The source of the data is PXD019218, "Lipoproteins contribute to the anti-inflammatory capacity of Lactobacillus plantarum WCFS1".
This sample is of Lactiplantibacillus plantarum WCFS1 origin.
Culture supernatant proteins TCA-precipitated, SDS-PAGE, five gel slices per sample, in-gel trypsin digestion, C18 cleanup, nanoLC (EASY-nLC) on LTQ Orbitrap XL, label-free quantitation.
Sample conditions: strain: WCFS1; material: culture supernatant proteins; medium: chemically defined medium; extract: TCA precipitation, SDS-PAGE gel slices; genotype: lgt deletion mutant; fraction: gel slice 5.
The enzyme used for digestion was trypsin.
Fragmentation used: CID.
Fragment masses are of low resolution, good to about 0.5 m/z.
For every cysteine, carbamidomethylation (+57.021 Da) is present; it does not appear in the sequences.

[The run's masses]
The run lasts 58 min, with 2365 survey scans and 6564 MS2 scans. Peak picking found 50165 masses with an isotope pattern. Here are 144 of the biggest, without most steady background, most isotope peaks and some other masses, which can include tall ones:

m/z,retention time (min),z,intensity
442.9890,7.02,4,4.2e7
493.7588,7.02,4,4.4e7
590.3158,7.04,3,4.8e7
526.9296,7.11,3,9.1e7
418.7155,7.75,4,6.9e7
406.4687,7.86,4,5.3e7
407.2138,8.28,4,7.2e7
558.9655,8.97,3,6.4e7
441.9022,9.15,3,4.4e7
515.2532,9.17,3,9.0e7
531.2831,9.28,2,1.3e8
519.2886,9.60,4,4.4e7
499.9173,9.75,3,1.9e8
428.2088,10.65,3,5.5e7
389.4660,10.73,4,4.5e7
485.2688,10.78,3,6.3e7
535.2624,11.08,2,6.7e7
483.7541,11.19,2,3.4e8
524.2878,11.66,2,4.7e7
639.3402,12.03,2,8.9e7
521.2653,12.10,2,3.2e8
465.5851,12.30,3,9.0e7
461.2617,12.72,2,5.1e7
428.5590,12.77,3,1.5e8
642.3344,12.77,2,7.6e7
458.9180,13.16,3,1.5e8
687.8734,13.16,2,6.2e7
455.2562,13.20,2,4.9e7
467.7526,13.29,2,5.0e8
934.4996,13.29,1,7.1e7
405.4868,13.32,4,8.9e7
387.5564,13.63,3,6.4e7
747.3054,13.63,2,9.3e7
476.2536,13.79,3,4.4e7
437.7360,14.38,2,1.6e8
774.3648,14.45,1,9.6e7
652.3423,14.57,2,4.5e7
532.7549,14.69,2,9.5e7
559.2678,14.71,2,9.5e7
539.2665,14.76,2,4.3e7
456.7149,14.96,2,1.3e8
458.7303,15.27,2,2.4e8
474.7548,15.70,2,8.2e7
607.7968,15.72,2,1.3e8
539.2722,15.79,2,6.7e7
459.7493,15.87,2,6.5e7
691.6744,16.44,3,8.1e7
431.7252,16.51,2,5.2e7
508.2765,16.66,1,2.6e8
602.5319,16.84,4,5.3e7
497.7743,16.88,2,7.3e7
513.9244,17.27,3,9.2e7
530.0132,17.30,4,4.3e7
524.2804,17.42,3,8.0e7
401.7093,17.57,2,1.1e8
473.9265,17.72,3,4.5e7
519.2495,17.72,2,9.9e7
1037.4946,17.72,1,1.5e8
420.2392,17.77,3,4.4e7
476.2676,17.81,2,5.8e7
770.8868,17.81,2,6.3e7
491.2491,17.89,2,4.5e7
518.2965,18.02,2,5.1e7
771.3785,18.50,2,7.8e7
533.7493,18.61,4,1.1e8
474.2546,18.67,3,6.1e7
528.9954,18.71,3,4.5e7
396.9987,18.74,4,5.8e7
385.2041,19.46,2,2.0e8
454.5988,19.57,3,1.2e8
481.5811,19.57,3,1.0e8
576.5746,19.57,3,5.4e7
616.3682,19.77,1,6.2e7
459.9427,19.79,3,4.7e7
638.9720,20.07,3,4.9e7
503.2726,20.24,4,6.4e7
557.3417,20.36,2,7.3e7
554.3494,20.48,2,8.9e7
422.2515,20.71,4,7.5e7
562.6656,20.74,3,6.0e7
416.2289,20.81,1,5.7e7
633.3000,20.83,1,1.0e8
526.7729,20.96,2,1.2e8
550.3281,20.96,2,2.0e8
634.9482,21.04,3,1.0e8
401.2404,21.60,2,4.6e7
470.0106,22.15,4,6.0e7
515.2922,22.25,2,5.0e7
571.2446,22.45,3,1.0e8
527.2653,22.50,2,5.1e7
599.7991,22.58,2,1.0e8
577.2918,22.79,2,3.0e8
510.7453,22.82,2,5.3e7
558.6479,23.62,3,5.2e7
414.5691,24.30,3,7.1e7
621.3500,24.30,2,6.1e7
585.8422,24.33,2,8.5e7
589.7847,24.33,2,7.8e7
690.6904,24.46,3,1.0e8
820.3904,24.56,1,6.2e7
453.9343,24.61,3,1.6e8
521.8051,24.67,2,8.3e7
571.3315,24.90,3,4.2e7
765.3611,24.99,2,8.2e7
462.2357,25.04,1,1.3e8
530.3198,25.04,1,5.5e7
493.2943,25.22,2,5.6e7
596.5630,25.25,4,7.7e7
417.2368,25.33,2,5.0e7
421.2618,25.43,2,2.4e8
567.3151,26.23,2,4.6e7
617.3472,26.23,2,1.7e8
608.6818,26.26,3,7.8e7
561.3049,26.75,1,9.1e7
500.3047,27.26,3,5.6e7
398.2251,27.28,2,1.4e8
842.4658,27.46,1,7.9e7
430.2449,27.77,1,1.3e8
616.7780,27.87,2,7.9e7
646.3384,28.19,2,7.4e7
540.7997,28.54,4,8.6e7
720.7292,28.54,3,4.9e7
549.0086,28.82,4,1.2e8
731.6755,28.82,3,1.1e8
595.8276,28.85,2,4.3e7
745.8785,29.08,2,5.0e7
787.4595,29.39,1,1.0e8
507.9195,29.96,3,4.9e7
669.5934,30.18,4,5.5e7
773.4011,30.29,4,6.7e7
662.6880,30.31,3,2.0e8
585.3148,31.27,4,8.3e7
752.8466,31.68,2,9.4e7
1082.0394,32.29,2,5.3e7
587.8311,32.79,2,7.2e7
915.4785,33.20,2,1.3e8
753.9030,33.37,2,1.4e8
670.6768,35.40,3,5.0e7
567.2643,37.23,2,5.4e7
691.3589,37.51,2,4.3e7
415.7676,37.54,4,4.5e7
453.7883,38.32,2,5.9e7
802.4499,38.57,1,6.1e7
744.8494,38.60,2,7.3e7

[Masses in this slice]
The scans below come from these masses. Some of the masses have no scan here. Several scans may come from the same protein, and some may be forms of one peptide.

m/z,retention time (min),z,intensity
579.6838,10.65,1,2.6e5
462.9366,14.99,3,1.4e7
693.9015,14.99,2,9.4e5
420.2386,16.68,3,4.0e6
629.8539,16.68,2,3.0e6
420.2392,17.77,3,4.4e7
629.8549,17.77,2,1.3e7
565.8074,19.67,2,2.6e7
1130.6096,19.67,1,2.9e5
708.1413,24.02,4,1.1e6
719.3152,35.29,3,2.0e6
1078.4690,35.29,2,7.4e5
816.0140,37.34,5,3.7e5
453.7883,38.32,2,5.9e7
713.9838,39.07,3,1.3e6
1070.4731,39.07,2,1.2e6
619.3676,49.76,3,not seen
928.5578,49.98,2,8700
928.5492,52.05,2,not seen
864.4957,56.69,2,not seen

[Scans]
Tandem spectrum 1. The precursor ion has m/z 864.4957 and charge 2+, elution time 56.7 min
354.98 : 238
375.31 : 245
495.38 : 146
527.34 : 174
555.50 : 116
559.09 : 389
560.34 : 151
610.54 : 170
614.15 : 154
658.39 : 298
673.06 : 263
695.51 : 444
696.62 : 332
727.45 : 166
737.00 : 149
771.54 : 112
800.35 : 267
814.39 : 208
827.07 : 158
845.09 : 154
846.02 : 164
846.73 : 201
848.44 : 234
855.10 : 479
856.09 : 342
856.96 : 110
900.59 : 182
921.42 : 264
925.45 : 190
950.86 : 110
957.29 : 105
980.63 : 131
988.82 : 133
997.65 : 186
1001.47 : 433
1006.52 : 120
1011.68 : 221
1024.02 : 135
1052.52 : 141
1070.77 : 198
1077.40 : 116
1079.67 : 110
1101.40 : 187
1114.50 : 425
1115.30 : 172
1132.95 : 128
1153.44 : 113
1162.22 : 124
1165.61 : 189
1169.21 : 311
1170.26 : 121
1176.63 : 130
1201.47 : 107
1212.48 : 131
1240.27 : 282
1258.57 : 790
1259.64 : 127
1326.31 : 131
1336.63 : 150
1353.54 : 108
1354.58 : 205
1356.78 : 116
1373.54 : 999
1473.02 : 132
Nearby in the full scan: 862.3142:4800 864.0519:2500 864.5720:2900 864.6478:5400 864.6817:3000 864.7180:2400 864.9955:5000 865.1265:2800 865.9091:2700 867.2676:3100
Plausible peptides:
1. VGVVDGSLTELVAILDK (0.99)
From: Glyceraldehyde-3-phosphate dehydrogenase (gapB, F9UM10)
Assigned peaks: 1373.54 y13+ | 1258.57 y12+ | 855.10 precursor-H2O++ | 1001.47 y9+ | 1114.50 y10+ | 559.09 y5+ | 1169.21 b12+ | 658.39 y6+ | 375.31 y3+ | 354.98 b4+ | 900.59 y8+ | 527.34 b6+ | 1115.30 y10+ isotope | 614.15 b7+ | 737.00 y14++ | 1052.52 b11-H2O+ | 1259.64 y12+ isotope | 1170.26 b12+ isotope | 771.54 y7+ | 1353.54 b14+ | 1201.47 y11+ | 957.29 b10+

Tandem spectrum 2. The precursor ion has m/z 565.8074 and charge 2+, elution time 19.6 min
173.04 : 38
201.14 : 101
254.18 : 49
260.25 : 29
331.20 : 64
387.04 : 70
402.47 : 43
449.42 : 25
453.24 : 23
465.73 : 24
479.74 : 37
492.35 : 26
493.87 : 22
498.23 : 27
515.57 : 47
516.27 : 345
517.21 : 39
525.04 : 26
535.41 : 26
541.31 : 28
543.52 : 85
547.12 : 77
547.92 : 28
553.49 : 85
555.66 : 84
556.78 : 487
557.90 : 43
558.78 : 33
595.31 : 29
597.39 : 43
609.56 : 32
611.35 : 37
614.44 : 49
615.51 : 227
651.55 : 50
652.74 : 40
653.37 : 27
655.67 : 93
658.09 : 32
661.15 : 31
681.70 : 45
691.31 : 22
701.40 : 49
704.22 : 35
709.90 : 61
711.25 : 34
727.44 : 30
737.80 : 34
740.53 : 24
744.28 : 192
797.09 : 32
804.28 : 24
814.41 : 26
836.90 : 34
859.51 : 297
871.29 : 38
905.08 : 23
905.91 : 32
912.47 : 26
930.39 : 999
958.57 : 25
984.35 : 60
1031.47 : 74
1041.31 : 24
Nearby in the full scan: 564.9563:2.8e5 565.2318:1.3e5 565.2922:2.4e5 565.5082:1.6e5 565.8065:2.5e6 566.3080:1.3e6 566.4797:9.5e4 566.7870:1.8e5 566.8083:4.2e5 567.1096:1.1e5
Plausible peptides:
1. VTADEVNAAIK (0.99)
From: Glyceraldehyde-3-phosphate dehydrogenase (gapB, F9UM10)
Assigned peaks: 930.39 y9+ | 556.78 precursor-H2O++ | 516.27 y5+ | 859.51 y8+ | 615.51 y6+ or b6+ | 744.28 y7+ | 201.14 b2+ | 1031.47 y10+ | 387.04 b4+ | 331.20 y3+ | 984.35 b10+ | 254.18 b3-H2O+ | 517.21 y5+ isotope | 173.04 a2+ | 871.29 b9+ | 711.25 b7-H2O+ | 727.44 y7-NH3+ | 260.25 y2+ | 912.47 y9-H2O+

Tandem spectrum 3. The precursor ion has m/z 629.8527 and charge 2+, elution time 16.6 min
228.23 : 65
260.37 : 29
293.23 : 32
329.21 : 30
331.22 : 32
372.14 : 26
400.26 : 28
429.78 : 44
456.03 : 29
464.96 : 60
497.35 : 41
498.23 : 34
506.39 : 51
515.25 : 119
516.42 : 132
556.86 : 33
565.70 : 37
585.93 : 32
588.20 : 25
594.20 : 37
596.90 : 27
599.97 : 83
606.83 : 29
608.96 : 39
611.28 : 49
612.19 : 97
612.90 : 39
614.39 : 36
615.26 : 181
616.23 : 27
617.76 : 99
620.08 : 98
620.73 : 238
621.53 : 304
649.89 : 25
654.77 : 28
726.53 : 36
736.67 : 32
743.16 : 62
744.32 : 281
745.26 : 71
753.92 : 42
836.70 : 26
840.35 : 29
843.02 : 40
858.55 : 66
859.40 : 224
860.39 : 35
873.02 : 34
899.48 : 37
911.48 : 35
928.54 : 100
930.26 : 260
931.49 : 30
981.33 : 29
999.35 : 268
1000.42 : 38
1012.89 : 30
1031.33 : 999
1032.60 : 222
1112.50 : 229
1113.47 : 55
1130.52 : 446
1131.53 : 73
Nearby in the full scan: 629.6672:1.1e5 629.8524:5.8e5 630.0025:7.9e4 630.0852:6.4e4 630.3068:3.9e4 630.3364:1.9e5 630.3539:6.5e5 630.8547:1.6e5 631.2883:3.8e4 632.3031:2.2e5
Against scan 2, the neutral mass is about 128.09 Da heavier. The peaks in common include scan 2's y3+, y7+, y8+, y9+ and y10+. Moved by the same mass: that scan's b2+ to 329.21 (b3+ here), b4+ to 515.25 (b5+ here), b9+ to 999.35 (b10+ here), b10+ to 1112.50 (b11+ here).
Plausible peptides:
1. KVTADEVNAAIK (0.99)
From: Glyceraldehyde-3-phosphate dehydrogenase (gapB, F9UM10)
Assigned peaks: 1031.33 y10+ | 1130.52 y11+ | 744.32 y7+ | 999.35 b10+ | 930.26 y9+ | 620.73 precursor-H2O++ | 1112.50 b11+ | 859.40 y8+ | 615.26 y6+ | 516.42 y5+ or y10++ | 515.25 b5+ | 928.54 b9+ | 1131.53 y11+ isotope | 745.26 y7+ isotope | 228.23 b2+ | 743.16 b7+ | 1000.42 b10+ isotope | 860.39 y8+ isotope | 911.48 b9-NH3+ | 331.22 y3+ | 329.21 b3+ | 840.35 b8-NH3+ | 981.33 b10-H2O+ | 400.26 b4+

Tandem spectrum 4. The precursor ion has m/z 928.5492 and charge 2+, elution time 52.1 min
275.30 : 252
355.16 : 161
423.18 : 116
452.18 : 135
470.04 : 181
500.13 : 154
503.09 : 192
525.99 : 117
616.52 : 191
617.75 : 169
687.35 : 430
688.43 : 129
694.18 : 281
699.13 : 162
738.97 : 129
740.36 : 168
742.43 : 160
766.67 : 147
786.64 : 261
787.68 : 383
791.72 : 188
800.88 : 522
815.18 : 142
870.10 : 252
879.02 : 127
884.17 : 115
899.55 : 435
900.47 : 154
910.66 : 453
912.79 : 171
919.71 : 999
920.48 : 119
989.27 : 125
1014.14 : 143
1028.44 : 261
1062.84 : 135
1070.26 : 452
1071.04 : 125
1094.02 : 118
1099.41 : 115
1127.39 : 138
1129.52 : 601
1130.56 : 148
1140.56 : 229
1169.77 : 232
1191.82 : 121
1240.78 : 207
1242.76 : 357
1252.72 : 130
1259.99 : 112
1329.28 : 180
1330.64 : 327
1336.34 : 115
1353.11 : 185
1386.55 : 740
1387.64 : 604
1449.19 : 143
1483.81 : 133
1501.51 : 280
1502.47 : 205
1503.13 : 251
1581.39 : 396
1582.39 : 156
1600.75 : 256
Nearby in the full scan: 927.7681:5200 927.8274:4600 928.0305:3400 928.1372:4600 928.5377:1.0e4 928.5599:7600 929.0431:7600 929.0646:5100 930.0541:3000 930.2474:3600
Relative to scan 1, this peptide measures about 128.11 Da heavier. The peaks in common include that scan's b4+. Moved by the same mass: that scan's y3+ to 503.09 (y4+ here), y5+ to 687.35 (y6+ here), y6+ to 786.64 (y7+ here), y7+ to 899.55 (y8+ here), y8+ to 1028.44 (y9+ here).
Plausible peptides:
1. VGVVDGSLTELVAILDKK (0.99)
From: Glyceraldehyde-3-phosphate dehydrogenase (gapB, F9UM10)
Assigned peaks: 919.71 precursor-H2O++ | 1386.55 y13+ | 1387.64 y13+ isotope | 1129.52 y10+ | 800.88 y15++ | 1070.26 b11+ | 899.55 y8+ | 687.35 y6+ | 1242.76 y11+ | 1501.51 y14+ | 786.64 y7+ | 1028.44 y9+ | 1600.75 y15+ | 275.30 y2+ | 1502.47 y14+ isotope | 503.09 y4+ | 616.52 y5+ | 470.04 b5+ | 355.16 b4+ | 900.47 y8+ isotope | 1130.56 y10+ isotope | 452.18 b5-H2O+ | 1483.81 y14-H2O+ | 688.43 y6+ isotope | 879.02 y17++

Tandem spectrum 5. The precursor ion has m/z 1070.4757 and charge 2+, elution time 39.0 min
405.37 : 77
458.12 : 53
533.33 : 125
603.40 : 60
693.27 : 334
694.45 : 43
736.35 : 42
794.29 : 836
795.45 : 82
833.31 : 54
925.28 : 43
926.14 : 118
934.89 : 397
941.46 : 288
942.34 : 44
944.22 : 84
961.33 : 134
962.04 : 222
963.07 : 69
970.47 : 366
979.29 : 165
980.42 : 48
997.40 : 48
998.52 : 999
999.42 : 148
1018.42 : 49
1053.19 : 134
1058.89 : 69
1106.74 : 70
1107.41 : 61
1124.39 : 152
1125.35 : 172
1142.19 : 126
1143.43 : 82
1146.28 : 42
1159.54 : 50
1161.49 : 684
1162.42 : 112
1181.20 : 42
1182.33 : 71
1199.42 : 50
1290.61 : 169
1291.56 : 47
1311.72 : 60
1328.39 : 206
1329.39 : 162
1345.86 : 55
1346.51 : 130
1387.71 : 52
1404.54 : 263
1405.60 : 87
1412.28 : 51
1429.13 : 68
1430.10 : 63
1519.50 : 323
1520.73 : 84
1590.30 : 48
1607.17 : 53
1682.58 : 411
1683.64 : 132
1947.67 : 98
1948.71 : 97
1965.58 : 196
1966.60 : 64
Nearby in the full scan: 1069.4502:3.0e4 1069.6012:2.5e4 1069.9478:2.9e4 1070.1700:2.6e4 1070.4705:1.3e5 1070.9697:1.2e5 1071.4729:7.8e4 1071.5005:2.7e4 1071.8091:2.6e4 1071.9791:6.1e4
Plausible peptides:
1. TVAWYDNEYGFTCQMVR (0.99)
From: Glyceraldehyde-3-phosphate dehydrogenase (gapB, F9UM10)
Assigned peaks: 998.52 y8+ | 794.29 y6+ | 1161.49 y9+ | 1682.58 y13+ | 934.89 y14++ | 970.47 y15++ | 693.27 y5+ | 1519.50 y12+ | 941.46 y7+ | 1404.54 y11+ | 1328.39 b11-H2O+ | 1965.58 b16+ | 1125.35 b9-NH3+ | 1290.61 y10+ | 979.29 b8+ | 1329.39 b11-H2O+ isotope | 1124.39 b9-H2O+ | 999.42 y8+ isotope | 961.33 b8-H2O+ | 1683.64 y13+ isotope | 1346.51 b11+ | 1142.19 b9+ | 533.33 y4+ | 1162.42 y9+ isotope | 1947.67 b16-H2O+ | 1405.60 y11+ isotope | 795.45 y6+ isotope | 405.37 y3+ | 1182.33 b10-NH3+ | 1966.60 b16+ isotope | 603.40 b5-H2O+ | 833.31 b7-NH3+ | 458.12 b4+ | 1387.71 y11-NH3+ | 1199.42 b10+ | 1291.56 y10+ isotope | 942.34 y7+ isotope | 694.45 y5+ isotope | 736.35 b6+

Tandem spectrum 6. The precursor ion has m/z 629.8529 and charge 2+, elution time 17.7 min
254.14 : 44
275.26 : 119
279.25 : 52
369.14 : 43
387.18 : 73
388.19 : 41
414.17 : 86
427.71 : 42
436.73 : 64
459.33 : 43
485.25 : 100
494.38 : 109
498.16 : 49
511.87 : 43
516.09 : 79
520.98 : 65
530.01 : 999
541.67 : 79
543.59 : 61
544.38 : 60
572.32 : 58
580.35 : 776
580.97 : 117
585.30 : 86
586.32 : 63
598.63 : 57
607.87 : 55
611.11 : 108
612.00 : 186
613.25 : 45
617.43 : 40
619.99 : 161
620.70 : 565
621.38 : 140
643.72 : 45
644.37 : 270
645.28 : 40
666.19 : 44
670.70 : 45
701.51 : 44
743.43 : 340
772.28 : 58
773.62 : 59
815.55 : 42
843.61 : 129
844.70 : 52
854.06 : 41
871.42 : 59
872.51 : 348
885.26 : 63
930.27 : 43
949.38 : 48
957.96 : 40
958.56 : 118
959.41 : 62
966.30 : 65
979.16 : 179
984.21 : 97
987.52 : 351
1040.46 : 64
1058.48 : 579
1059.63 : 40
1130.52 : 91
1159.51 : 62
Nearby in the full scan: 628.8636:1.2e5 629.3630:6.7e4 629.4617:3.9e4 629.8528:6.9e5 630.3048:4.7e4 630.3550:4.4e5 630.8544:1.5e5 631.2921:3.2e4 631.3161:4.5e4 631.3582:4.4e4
Against scan 2, this peptide measures about 128.09 Da heavier. Shared peaks include scan 2's b4+, b9+ and b10+. Moved by the same mass: that scan's y3+ to 459.33 (y4+ here), y5+ to 644.37 (y6+ here), y7+ to 872.51 (y8+ here), y8+ to 987.52 (y9+ here), y9+ to 1058.48 (y10+ here).
Plausible peptides:
1. VTADEVNAAIKK (0.99)
From: Glyceraldehyde-3-phosphate dehydrogenase (gapB, F9UM10)
Assigned peaks: 530.01 y10++ | 580.35 y11++ | 1058.48 y10+ | 620.70 precursor-H2O++ | 987.52 y9+ | 872.51 y8+ | 743.43 y7+ | 644.37 y6+ | 275.26 y2+ | 494.38 y9++ | 485.25 y9-H2O++ | 984.21 b10+ | 516.09 b5+ | 387.18 b4+ | 1040.46 y10-H2O+ | 436.73 y8++ | 1159.51 y11+ | 871.42 b9+ | 498.16 b5-H2O+ | 254.14 b3-H2O+ | 459.33 y4+ | 369.14 b4-H2O+ | 645.28 y6+ isotope | 1059.63 y10+ isotope

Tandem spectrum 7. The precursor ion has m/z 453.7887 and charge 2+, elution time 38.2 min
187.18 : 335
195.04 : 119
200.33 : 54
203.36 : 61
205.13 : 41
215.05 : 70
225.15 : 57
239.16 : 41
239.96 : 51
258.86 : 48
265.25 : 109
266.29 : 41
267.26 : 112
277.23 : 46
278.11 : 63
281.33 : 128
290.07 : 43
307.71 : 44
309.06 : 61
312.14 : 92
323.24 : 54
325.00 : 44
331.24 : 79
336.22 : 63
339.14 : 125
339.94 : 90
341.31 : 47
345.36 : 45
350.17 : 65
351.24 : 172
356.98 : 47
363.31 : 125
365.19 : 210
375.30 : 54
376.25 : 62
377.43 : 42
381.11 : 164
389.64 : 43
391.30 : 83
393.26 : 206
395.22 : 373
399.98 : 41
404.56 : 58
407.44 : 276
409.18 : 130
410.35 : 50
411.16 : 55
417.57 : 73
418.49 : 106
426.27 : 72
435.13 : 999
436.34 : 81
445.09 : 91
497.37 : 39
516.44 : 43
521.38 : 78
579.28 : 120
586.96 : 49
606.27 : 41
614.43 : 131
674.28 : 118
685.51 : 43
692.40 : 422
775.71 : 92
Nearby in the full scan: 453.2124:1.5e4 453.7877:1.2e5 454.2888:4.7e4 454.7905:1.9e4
Plausible peptides: no confident match

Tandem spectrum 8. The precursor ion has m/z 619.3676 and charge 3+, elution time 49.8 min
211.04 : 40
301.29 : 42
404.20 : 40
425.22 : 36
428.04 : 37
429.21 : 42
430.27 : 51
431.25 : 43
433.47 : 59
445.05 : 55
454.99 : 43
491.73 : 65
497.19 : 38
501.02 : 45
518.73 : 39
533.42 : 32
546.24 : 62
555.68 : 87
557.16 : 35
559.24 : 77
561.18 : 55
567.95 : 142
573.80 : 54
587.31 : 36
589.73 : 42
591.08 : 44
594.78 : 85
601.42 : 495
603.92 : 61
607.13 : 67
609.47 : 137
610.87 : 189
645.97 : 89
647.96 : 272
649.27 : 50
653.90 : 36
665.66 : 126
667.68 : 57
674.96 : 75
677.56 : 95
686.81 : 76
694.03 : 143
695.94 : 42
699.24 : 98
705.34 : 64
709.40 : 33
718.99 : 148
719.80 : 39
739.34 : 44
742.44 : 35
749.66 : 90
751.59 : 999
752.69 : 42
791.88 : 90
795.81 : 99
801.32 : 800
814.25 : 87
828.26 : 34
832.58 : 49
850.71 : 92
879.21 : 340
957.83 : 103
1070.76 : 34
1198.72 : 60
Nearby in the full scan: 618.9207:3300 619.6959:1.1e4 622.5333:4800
Plausible peptides:
1. VGVVDGSLTELVAILDKK (0.99)
From: Glyceraldehyde-3-phosphate dehydrogenase (gapB, F9UM10)
Assigned peaks: 751.59 y14++ | 801.32 y15++ | 879.21 y17++ | 694.03 y13++ | 665.66 y12++ | 677.56 b14++ | 850.71 y16++ | 791.88 b16++ or y15-H2O++ | 1070.76 b11+ | 709.40 b8-H2O+

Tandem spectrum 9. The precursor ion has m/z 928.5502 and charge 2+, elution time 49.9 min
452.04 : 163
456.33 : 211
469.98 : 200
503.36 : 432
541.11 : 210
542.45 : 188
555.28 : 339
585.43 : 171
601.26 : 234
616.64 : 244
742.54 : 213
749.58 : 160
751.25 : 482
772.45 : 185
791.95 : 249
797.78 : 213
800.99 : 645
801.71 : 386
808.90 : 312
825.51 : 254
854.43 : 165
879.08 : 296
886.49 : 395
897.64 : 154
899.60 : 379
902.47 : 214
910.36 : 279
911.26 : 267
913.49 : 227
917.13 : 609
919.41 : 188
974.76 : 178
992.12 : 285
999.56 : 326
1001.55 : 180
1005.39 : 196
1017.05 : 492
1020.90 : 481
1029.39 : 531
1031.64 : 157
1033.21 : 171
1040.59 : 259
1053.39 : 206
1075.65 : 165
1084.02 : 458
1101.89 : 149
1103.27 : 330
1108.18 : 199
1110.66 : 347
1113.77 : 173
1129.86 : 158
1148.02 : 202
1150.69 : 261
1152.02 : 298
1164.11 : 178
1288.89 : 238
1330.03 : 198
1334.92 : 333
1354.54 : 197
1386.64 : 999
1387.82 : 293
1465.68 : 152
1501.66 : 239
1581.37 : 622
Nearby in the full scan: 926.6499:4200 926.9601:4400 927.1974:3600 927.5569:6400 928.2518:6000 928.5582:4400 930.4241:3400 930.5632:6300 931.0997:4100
Same precursor as scan 4, but 2 min earlier. Recurring here: that scan's b5+, y4+, y8+, y10+, y13+, y14+, y15++ and y17++.
Plausible peptides:
1. VGVVDGSLTELVAILDKK (0.99)
From: Glyceraldehyde-3-phosphate dehydrogenase (gapB, F9UM10)
Assigned peaks: 1386.64 y13+ | 800.99 y15++ | 751.25 y14++ | 503.36 y4+ | 899.60 y8+ | 879.08 y17++ | 1387.82 y13+ isotope | 1501.66 y14+ | 469.98 b5+ | 919.41 precursor-H2O++ | 452.04 b5-H2O+ | 1129.86 y10+

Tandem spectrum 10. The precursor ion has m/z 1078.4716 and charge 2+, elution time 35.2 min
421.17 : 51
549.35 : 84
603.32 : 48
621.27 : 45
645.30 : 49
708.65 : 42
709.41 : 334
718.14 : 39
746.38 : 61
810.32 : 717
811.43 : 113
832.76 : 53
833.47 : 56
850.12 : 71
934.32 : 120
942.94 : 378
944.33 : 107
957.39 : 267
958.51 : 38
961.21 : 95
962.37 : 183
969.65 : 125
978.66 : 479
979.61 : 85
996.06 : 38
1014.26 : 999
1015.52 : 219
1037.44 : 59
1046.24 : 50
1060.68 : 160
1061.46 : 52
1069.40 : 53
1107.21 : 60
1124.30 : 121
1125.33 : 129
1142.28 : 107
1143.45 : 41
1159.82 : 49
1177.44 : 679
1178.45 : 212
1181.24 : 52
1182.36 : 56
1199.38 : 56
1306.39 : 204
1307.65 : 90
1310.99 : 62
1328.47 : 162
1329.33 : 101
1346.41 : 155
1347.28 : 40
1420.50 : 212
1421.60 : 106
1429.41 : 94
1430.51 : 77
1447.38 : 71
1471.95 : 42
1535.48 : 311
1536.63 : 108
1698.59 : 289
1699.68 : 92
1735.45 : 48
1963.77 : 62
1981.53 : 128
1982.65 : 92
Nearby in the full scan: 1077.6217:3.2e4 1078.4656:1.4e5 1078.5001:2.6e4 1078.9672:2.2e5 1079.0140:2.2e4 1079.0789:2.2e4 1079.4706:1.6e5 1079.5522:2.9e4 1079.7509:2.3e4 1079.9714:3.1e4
Relative to scan 5, the neutral mass is about 15.99 Da heavier. The peaks in common include scan 5's b9+, b10+ and b11+. Moved by the same mass: scan 5's b16+ to 1981.53, y3+ to 421.17, y4+ to 549.35, y5+ to 709.41, y6+ to 810.32.
Plausible peptides:
1. TVAWYDNEYGFTCQM(ox)VR (0.99)
From: Glyceraldehyde-3-phosphate dehydrogenase (gapB, F9UM10)
Assigned peaks: 1014.26 y8+ | 810.32 y6+ | 1177.44 y9+ | 978.66 y15++ | 942.94 y14++ | 709.41 y5+ | 1535.48 y12+ | 1698.59 y13+ | 957.39 y7+ | 1178.45 y9+ isotope | 1420.50 y11+ | 1306.39 y10+ | 962.37 b8-NH3+ | 1328.47 b11-H2O+ | 1346.41 b11+ | 1125.33 b9-NH3+ | 1981.53 b16+ | 1124.30 b9-H2O+ | 811.43 y6+ isotope | 1536.63 y12+ isotope | 1142.28 b9+ | 1421.60 y11+ isotope | 1329.33 b11-H2O+ isotope | 961.21 b8-H2O+ | 1429.41 b12-H2O+ | 1699.68 y13+ isotope | 1982.65 b16+ isotope | 549.35 y4+ | 1447.38 b12+ | 1963.77 b16-H2O+ | 1199.38 b10+ | 833.47 b7-NH3+ | 1182.36 b10-NH3+ | 1069.40 precursor-H2O++ | 1181.24 b10-H2O+ | 421.17 y3+ | 1735.45 b14+ | 603.32 b5-H2O+ | 621.27 b5+ | 1143.45 b9+ isotope | 1347.28 b11+ isotope | 718.14 b6-H2O+ | 958.51 y7+ isotope

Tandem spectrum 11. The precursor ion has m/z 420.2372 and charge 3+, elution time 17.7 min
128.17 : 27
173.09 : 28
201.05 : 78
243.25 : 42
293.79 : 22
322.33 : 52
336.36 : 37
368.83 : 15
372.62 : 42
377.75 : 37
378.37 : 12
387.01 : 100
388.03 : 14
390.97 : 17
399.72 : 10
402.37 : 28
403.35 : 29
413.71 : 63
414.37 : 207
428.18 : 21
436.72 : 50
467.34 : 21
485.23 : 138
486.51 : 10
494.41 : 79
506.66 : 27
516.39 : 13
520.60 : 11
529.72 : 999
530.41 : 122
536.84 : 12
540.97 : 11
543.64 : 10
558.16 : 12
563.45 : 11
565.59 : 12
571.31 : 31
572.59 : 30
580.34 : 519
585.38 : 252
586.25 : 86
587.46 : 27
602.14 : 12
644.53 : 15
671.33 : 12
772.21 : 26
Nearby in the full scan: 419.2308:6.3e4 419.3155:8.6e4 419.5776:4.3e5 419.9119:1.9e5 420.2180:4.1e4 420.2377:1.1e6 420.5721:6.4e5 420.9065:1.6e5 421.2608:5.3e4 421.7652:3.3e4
The same neutral mass as scan 6, at another charge and at about the same time. Shared peaks include scan 6's b4+, y9++, y10++ and y11++.
Plausible peptides:
1. VTADEVNAAIKK (0.99)
From: Glyceraldehyde-3-phosphate dehydrogenase (gapB, F9UM10)
Assigned peaks: 529.72 y10++ | 580.34 y11++ | 414.37 precursor-H2O+++ | 485.23 y9-H2O++ | 530.41 y5+ | 387.01 b4+ | 494.41 y9++ | 201.05 b2+ | 173.09 a2+ | 388.03 b4+ isotope

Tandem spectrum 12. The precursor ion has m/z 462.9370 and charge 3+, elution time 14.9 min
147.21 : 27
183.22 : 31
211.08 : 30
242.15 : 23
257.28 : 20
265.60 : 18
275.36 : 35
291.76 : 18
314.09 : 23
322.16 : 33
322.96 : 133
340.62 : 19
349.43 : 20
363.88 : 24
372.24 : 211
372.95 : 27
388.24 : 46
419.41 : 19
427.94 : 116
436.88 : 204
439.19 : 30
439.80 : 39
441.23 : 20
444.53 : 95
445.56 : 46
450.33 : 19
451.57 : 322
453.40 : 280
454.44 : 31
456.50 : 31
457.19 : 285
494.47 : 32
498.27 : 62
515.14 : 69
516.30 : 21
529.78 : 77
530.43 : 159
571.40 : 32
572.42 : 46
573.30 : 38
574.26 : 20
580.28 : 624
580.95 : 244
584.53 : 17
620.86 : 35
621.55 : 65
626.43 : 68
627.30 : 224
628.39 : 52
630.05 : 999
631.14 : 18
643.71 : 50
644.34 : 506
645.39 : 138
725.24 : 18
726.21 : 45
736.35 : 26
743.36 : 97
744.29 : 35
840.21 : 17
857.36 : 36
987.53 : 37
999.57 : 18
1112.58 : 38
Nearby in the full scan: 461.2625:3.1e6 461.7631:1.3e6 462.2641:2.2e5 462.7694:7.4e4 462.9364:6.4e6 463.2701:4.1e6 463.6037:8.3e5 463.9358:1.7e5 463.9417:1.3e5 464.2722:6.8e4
Against scan 6, the neutral mass is about 128.10 Da heavier. Shared peaks include scan 6's y2+, y8++, y9+, y9++, y10++ and y11++. Shifted by that mass: that scan's b4+ to 515.14 (b5+ here), b10+ to 1112.58 (b11+ here).
Plausible peptides:
1. KVTADEVNAAIKK (0.99)
From: Glyceraldehyde-3-phosphate dehydrogenase (gapB, F9UM10)
Assigned peaks: 630.05 y12++ | 580.28 y11++ | 644.34 y6+ or b6+ | 457.19 precursor-H2O+++ | 627.30 y6-NH3+ or b6-NH3+ | 436.88 y8++ | 530.43 y5+ | 322.96 y6++ or b6++ | 427.94 y8-H2O++ | 743.36 b7+ or y7+ | 529.78 y10++ | 515.14 b5+ | 498.27 b5-NH3+ | 388.24 y3+ | 1112.58 b11+ | 987.53 y9+ | 857.36 b8+ | 275.36 y2+ | 494.47 y9++ | 211.08 b2-NH3+ | 147.21 y1+ | 516.30 b5+ isotope

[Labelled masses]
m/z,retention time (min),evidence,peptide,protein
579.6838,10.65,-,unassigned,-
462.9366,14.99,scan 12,KVTADEVNAAIKK,gapB
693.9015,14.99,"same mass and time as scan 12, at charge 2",KVTADEVNAAIKK,gapB
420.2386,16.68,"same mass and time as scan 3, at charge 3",KVTADEVNAAIK,gapB
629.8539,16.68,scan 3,KVTADEVNAAIK,gapB
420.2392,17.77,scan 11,VTADEVNAAIKK,gapB
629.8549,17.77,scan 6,VTADEVNAAIKK,gapB
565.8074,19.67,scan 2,VTADEVNAAIK,gapB
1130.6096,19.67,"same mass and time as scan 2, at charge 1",VTADEVNAAIK,gapB
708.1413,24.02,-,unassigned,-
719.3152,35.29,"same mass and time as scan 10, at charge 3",TVAWYDNEYGFTCQM(ox)VR,gapB
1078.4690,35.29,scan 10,TVAWYDNEYGFTCQM(ox)VR,gapB
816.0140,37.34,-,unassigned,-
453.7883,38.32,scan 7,unassigned,-
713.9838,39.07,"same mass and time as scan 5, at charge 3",TVAWYDNEYGFTCQMVR,gapB
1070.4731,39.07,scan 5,TVAWYDNEYGFTCQMVR,gapB
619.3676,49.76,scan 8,VGVVDGSLTELVAILDKK,gapB
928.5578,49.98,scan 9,VGVVDGSLTELVAILDKK,gapB
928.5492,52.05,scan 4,VGVVDGSLTELVAILDKK,gapB
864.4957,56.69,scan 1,VGVVDGSLTELVAILDK,gapB

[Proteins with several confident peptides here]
- Scans 1, 2, 3, 4, 5, 6, 8, 9, 10, 11 and 12: 7 peptides of Glyceraldehyde-3-phosphate dehydrogenase (gapB, F9UM10). These scans cover residues 240-269 and 316-332 of its 340 residues.